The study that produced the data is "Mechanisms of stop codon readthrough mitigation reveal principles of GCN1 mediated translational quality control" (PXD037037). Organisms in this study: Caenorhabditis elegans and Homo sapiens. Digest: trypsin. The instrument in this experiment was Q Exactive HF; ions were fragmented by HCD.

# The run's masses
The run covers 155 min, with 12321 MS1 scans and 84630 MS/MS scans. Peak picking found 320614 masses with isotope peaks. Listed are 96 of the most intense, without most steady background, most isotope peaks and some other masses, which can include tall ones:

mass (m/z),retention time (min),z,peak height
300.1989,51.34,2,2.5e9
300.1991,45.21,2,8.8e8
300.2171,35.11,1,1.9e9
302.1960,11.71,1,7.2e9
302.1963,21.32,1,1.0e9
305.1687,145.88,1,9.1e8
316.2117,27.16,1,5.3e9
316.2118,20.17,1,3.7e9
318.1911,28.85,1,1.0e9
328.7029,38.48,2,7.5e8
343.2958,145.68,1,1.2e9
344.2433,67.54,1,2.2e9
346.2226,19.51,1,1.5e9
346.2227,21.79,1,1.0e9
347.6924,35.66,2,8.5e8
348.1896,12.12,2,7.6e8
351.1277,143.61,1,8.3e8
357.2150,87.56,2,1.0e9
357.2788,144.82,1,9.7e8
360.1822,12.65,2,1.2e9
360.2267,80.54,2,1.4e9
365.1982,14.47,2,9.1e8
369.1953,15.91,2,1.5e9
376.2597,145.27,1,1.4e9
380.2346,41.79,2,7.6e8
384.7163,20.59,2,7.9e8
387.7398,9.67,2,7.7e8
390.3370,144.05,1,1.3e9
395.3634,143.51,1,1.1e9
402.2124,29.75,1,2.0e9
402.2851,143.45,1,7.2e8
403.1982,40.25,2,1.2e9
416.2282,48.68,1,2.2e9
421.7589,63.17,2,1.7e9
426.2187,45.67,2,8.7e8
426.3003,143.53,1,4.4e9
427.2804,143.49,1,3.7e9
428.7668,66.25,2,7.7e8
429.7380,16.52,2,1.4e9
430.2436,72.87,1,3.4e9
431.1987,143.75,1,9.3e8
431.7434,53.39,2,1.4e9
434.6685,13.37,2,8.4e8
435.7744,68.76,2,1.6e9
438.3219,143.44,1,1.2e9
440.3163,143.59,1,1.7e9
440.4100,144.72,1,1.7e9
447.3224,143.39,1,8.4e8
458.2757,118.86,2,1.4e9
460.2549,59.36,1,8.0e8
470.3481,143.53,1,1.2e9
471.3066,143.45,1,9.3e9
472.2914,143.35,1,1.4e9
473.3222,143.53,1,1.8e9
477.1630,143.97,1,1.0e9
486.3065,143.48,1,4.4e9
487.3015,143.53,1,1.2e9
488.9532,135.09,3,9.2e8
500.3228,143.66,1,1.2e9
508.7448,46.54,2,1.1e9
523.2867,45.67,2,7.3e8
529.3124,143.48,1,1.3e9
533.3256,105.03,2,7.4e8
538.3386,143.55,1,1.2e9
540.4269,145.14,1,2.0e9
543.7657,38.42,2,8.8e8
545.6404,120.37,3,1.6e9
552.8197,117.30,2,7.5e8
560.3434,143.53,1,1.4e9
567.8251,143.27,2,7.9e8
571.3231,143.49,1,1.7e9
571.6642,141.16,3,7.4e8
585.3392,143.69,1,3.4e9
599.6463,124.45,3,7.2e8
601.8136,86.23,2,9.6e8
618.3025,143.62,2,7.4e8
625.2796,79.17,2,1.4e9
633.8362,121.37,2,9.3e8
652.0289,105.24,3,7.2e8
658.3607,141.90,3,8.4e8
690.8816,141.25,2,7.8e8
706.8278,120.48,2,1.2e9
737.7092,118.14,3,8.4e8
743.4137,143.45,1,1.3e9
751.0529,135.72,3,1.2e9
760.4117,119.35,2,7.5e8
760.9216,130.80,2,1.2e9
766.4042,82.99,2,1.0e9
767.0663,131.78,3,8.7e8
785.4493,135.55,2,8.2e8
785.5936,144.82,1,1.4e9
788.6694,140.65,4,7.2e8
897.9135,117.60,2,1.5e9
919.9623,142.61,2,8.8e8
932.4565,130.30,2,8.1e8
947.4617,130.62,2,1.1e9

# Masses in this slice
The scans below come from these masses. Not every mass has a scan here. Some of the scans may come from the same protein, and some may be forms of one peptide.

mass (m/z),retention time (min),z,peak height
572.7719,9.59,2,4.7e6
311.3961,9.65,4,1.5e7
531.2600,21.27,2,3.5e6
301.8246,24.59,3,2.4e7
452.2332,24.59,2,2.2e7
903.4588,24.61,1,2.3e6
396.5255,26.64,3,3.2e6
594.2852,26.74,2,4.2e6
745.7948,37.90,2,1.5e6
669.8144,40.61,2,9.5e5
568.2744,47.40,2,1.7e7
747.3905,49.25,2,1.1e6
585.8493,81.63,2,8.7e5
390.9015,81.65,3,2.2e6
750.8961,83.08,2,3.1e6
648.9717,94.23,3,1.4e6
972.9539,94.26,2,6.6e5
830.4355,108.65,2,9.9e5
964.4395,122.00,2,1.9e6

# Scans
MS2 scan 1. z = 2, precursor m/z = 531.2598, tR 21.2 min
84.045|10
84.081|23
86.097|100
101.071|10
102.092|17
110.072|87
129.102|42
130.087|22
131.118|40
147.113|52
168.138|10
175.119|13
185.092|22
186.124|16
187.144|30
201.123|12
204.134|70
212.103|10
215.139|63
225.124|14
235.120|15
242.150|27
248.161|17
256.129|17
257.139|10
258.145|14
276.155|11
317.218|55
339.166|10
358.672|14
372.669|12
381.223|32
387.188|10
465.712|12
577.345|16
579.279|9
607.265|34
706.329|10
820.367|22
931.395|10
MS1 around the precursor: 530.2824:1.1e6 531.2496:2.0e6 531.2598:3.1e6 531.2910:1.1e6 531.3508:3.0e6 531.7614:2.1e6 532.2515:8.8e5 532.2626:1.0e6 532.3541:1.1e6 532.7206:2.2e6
Labelled peaks: y1+ +K at 147.113; y2+ +E at 276.155; y6+ at 706.329; y7+ +N at 820.367; b2+ +LQ at 242.150; y1-H2O+ at 129.102; y1-NH3+ at 130.087; y2-H2O+ at 258.145; y3-H2O+ at 387.188; y8-NH3+ at 931.395; y8-H2O++ at 465.712; b2-NH3+ at 225.124; b3-NH3+ at 339.166; Imm-E-H2O at 84.045; Imm-K-NH3 at 84.081; Imm-L/I at 86.097; Imm-Q at 101.071
Candidate peptides: {"LQNVSDEEK": "high"}
Protein: Beclin homolog (bec-1, Q22592)

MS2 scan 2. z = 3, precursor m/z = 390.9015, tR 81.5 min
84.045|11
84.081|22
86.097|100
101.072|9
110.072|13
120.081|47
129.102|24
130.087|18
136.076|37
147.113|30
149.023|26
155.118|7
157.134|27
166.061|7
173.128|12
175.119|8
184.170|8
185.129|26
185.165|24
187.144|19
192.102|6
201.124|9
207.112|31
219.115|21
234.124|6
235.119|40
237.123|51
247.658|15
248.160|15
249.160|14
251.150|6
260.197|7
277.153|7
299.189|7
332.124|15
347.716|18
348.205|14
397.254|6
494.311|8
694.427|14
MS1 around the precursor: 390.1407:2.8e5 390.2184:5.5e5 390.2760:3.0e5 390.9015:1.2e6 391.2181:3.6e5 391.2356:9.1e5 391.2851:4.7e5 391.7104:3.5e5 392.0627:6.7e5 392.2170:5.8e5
Labelled peaks: y1+ +K at 147.113; y2+ +T at 248.160; y5++ +HIV at 299.189; y6+ +P at 694.427; y6++ at 347.716; y7++ +V at 397.254; y1-H2O+ at 129.102; y1-NH3+ at 130.087; a2+ at 237.123; PHI internal at 348.205; Imm-K-NH3 at 84.081; Imm-L/I at 86.097; Imm-H at 110.072; Imm-Y at 136.076
Candidate peptides: {"TYLVPHIVTK": "high"}
Protein: Probable GMP synthase [glutamine-hydrolyzing] (gmps-1, Q09580)

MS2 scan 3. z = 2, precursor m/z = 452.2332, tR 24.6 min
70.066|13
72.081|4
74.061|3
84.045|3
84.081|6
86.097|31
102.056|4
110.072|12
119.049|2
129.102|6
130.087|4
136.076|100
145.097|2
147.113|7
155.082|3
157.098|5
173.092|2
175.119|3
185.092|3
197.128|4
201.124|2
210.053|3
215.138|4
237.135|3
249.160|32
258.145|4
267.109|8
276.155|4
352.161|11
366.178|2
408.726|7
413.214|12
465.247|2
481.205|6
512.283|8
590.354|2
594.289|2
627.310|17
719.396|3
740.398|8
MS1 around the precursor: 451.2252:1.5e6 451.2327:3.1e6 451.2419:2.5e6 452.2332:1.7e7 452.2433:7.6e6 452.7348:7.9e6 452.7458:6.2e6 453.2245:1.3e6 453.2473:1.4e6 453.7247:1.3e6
Labelled peaks: y1+ +K at 147.113; y2+ +E at 276.155; y3+ +H at 413.214; y4+ +V at 512.283; y5+ +D at 627.310; y6+ +L at 740.398; y1-H2O+ at 129.102; y1-NH3+ at 130.087; y2-H2O+ at 258.145; a2+ at 249.160; VH internal at 237.135; HE internal at 267.109; DVH internal at 352.161; VHE internal at 366.178; LDVH internal at 465.247; DVHE internal at 481.205; Imm-V at 72.081; Imm-E-H2O at 84.045; Imm-K-NH3 at 84.081; Imm-L/I at 86.097; Imm-E at 102.056; Imm-H at 110.072; Imm-Y at 136.076
Candidate peptides: {"YLDVHEK": "high"}
Protein: Mitochondrial import inner membrane translocase subunit Tim10 (tin-10, Q9Y0V6)

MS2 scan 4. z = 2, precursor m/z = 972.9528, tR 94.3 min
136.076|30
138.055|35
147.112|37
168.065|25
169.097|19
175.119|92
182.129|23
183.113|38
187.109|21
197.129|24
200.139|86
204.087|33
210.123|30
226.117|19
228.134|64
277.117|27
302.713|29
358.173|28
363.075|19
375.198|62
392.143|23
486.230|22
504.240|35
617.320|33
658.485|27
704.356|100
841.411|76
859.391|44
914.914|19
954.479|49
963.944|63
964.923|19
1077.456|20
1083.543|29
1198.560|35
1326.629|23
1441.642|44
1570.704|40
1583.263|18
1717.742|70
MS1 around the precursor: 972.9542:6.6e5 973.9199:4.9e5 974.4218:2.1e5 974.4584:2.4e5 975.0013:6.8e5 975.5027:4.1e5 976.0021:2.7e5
Labelled peaks: y1+ +R at 175.119; y5+ at 617.320; y6+ +S at 704.356; y7+ +H at 841.411; y9+ +EL at 1083.543; y10+ +D at 1198.560; y11+ +Q at 1326.629; y14+ +FED at 1717.742; y14++ at 859.391; b2+ +QV at 228.134; b3+ +F at 375.198; b4+ +E at 504.240; b12+ at 1441.642; b13+ +E at 1570.704; b2-H2O+ at 210.123; b3-NH3+ at 358.173; b4-H2O+ at 486.230; a2+ at 200.139; precursor-H2O++ at 963.944; FE internal at 277.117; FED internal at 392.143
Candidate peptides: {"QVFEDQDELHSLEAER": "high"}
Protein: Beclin homolog (bec-1, Q22592)

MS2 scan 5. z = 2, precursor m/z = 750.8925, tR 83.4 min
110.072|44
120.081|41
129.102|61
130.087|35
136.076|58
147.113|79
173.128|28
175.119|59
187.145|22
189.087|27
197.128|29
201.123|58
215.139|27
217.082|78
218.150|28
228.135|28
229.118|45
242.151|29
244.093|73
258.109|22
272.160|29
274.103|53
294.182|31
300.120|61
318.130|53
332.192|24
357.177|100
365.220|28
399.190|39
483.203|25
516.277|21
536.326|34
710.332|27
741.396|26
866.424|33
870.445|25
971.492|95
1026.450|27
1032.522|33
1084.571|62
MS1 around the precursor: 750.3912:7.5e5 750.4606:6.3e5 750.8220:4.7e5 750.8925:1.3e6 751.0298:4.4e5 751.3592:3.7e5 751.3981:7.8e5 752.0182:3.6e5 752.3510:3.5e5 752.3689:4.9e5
Labelled peaks: y1+ +R at 175.119; y7+ at 741.396; y8+ +E at 870.445; y9+ +T at 971.492; y10+ +I at 1084.571; b2+ +SE at 217.082; b3+ +T at 318.130; b3-H2O+ at 300.120; b4-H2O+ at 399.190; a2+ at 189.087; LTG internal at 272.160; Imm-H at 110.072
Candidate peptides: {"SETVITEALTGHSR": "fairly high"}
Protein: Beclin homolog (bec-1, Q22592)

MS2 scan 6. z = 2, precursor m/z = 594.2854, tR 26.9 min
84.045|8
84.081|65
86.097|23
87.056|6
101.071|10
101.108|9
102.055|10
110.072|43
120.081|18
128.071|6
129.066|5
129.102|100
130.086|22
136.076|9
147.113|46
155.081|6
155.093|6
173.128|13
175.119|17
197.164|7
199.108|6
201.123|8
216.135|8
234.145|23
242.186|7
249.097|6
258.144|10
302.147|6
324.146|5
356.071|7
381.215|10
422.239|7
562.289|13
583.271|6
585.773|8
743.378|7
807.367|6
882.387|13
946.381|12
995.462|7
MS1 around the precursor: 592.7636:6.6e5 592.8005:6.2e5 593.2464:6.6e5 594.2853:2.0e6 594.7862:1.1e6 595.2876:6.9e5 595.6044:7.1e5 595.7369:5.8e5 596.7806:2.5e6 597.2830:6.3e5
Labelled peaks: y1+ +K at 147.113; y2+ +S at 234.145; y3+ +F at 381.215; y5+ +SD at 583.271; y8+ +TM(ox)D at 946.381; b2+ +KL at 242.186; b7+ at 807.367; y1-H2O+ at 129.102; y1-NH3+ at 130.086; y2-H2O+ at 216.135; y8-CH4SO+ at 882.387; y9-CH4SO+ at 995.462; a1+ at 101.108; precursor-CH4SO++ at 562.289; precursor-NH3++ at 585.773; Imm-K-NH3 at 84.081; Imm-L/I at 86.097; Imm-F at 120.081
Candidate peptides: {"KLTM(ox)DSDFSK": "high"}
Protein: Acyl carrier protein (ndab-1, Q9U241)

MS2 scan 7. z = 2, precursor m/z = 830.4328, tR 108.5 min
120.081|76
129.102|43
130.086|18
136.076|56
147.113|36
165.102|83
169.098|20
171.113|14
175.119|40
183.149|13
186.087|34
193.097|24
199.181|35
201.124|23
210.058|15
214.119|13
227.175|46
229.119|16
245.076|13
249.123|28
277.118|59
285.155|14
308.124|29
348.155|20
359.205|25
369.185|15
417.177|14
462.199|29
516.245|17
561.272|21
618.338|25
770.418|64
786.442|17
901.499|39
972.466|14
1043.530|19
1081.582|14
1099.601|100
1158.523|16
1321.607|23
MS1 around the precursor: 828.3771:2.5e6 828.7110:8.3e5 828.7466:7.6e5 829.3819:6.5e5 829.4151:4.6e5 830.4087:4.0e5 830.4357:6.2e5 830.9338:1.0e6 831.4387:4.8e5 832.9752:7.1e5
Labelled peaks: y1+ +K at 147.113; y8+ at 901.499; y10+ +PT at 1099.601; b2+ +FE at 277.118; b3+ +A at 348.155; b4+ +N at 462.199; b5+ +V at 561.272; y1-H2O+ at 129.102; y1-NH3+ at 130.086; y7-H2O+ at 786.442; y10-H2O+ at 1081.582; a2+ at 249.123; ANV internal at 285.155; Imm-F at 120.081
Candidate peptides: {"FEANVPTPSVEQTLK": "fairly high"}
Protein: BRO1 domain-containing protein (ego-2, H8ESG1)

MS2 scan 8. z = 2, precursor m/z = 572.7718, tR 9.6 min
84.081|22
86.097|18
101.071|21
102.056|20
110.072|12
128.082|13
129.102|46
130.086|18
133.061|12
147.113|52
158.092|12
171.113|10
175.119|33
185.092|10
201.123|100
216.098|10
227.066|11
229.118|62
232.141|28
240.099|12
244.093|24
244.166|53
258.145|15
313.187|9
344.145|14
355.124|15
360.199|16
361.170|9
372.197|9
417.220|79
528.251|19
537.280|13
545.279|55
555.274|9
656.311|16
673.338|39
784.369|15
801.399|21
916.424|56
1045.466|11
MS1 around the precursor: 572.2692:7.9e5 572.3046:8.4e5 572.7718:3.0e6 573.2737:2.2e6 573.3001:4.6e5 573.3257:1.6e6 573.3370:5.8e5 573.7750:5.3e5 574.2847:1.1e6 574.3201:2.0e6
Labelled peaks: y1+ +R at 175.119; y2+ +G at 232.141; y4+ +GA at 360.199; y5+ +G at 417.220; y6+ +Q at 545.279; y7+ +Q at 673.338; y8+ +Q at 801.399; y9+ +D at 916.424; y10+ +E at 1045.466; b2+ +VE at 229.118; b3+ +D at 344.145; y1-NH3+ at 158.092; y6-NH3+ at 528.251; y7-NH3+ at 656.311; y8-NH3+ at 784.369; a2+ at 201.123; DQ-CO internal at 216.098; DQ internal at 244.093; Imm-Q at 101.071; Imm-E at 102.056
Candidate peptides: {"VEDQQQGGAGR": "high"}
Protein: C2H2-type domain-containing protein (egrh-3, U4PLQ8)

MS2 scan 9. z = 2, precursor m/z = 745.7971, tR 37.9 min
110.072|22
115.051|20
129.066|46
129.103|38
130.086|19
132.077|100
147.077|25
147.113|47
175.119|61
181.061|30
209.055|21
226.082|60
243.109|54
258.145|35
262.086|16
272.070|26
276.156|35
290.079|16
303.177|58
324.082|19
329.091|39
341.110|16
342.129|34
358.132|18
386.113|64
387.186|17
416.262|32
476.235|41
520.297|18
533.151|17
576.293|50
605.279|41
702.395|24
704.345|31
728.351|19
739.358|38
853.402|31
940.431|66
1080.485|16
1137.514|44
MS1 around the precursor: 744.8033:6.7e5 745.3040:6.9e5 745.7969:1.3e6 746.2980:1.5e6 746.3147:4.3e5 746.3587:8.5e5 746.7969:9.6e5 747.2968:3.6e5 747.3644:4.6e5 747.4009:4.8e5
Labelled peaks: y1+ +R at 175.119; y2+ +Q at 303.177; y3+ +I at 416.262; y4+ +C(cam) at 576.293; y5+ +Y at 739.358; y6+ +N at 853.402; y7+ +S at 940.431; b2+ +EC(cam) at 290.079; y9-CH4SO+ at 1080.485; y10-CH4SO+ at 1137.514; b2-H2O+ at 272.070; b3-H2O+ at 329.091; b4-H2O+ at 386.113; b5-H2O+ at 533.151; a2+ at 262.086
Candidate peptides: {"EC(cam)GGM(ox)SNYC(cam)IQR": "high"}
Protein: Activin_recp domain-containing protein (CELE_Y4C6B.7, Q7YZG3)

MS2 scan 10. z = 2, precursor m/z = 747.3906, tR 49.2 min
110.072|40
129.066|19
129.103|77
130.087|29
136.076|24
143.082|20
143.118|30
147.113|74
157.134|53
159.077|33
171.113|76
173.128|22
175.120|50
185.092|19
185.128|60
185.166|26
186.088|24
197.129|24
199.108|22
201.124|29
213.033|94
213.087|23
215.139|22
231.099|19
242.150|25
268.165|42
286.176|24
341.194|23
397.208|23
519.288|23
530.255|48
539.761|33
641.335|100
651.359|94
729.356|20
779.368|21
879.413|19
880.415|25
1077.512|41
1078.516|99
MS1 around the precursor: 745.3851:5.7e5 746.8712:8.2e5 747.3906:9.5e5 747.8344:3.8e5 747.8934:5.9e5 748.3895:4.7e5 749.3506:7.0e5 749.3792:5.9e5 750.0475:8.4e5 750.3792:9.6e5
Labelled peaks: y1+ +K at 147.113; y3+ +GH at 341.194; y6+ +PNV at 651.359; b2+ +VA at 171.113; b3+ +A at 242.150; y1-H2O+ at 129.103; y1-NH3+ at 130.087; a2+ at 143.118; Imm-H at 110.072
Candidate peptides: {"VAASDGTQLPNVGHK": "fairly high"}
Protein: Probable GMP synthase [glutamine-hydrolyzing] (gmps-1, Q09580)

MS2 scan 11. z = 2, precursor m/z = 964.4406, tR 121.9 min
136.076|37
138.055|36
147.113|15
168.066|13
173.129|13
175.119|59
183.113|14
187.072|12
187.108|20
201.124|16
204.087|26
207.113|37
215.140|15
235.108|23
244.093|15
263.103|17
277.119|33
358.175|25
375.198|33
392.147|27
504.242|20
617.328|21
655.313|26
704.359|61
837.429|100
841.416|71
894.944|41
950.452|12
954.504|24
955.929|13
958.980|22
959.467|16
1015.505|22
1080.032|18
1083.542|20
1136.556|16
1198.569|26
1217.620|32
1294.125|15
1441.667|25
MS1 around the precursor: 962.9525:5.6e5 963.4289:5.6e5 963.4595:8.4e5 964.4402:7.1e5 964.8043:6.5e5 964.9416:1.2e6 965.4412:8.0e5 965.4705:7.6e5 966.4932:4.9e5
Against scan 4, this peptide measures about 17.02 Da lighter. The peaks in common include that scan's y1+, y5+, y6+, y7+, y9+ and y10+. Shifted by that mass: that scan's b3+ to 358.175.
Labelled peaks: y1+ +R at 175.119; y3+ +AE at 375.198; y4+ +E at 504.242; y5+ +L at 617.328; y6+ +S at 704.359; y7+ +H at 841.416; y8+ +L at 954.504; y9+ +E at 1083.542; y10+ +D at 1198.569; y12+ +DQ at 1441.667; b3+ +(pyro)-QVF at 358.175; y11-NH3++ at 655.313; a2+ at 183.113; precursor-NH3++ at 955.929; SL-CO internal at 173.129; SL internal at 201.124; DQ internal at 244.093; FE internal at 277.119; FED internal at 392.147
Candidate peptides: {"(pyro)-QVFEDQDELHSLEAER": "high"}
Protein: Beclin homolog (bec-1, Q22592)

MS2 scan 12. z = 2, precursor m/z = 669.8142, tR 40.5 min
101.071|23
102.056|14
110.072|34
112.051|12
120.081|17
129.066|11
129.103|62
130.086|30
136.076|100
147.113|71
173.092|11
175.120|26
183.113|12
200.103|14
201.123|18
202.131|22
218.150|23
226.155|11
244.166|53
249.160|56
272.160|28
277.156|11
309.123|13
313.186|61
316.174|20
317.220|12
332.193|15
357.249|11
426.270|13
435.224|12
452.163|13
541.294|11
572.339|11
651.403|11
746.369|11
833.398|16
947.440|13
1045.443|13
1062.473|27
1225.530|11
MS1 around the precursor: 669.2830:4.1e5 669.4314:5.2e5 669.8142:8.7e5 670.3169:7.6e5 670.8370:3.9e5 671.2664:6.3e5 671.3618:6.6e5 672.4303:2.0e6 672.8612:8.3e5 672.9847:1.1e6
Labelled peaks: y1+ +K at 147.113; y3+ +GL at 317.220; y7+ at 746.369; y8+ +S at 833.398; y9+ +N at 947.440; y10+ +D at 1062.473; y11+ +Y at 1225.530; b2+ +IY at 277.156; y1-H2O+ at 129.103; y1-NH3+ at 130.086; y10-NH3+ at 1045.443; a2+ at 249.160; Imm-E at 102.056; Imm-Y at 136.076
Candidate peptides: {"IYDNSGNEEGLK": "high"}
Protein: Probable ATP-dependent RNA helicase spindle-E (ythc-2, Q20644)

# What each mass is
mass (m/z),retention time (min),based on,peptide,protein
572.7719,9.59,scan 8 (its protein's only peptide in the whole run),VEDQQQGGAGR,egrh-3 (rests on one peptide)
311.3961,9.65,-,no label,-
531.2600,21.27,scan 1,LQNVSDEEK,bec-1
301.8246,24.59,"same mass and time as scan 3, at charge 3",YLDVHEK,tin-10
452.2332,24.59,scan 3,YLDVHEK,tin-10
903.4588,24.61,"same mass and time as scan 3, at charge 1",YLDVHEK,tin-10
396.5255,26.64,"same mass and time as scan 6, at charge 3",KLTM(ox)DSDFSK,ndab-1
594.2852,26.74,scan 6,KLTM(ox)DSDFSK,ndab-1
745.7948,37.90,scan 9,EC(cam)GGM(ox)SNYC(cam)IQR,Activin_recp domain-containing protein (Q7YZG3)
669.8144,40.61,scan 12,IYDNSGNEEGLK,ythc-2
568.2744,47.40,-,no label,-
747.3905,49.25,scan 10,VAASDGTQLPNVGHK,gmps-1
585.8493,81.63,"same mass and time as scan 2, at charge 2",TYLVPHIVTK,gmps-1
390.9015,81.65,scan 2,TYLVPHIVTK,gmps-1
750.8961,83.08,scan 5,SETVITEALTGHSR,bec-1
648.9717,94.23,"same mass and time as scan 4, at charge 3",QVFEDQDELHSLEAER,bec-1
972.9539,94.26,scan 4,QVFEDQDELHSLEAER,bec-1
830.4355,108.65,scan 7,FEANVPTPSVEQTLK,ego-2
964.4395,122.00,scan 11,(pyro)-QVFEDQDELHSLEAER,bec-1

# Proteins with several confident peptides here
- Scans 1, 4, 5 and 11: 3 peptides of Beclin homolog (bec-1, Q22592). These scans cover residues 34-47, 113-121 and 168-183 of its 375 residues.
- Scans 2 and 10: 2 peptides of Probable GMP synthase [glutamine-hydrolyzing] (gmps-1, Q09580). These scans cover residues 620-629 and 645-659 of its 745 residues.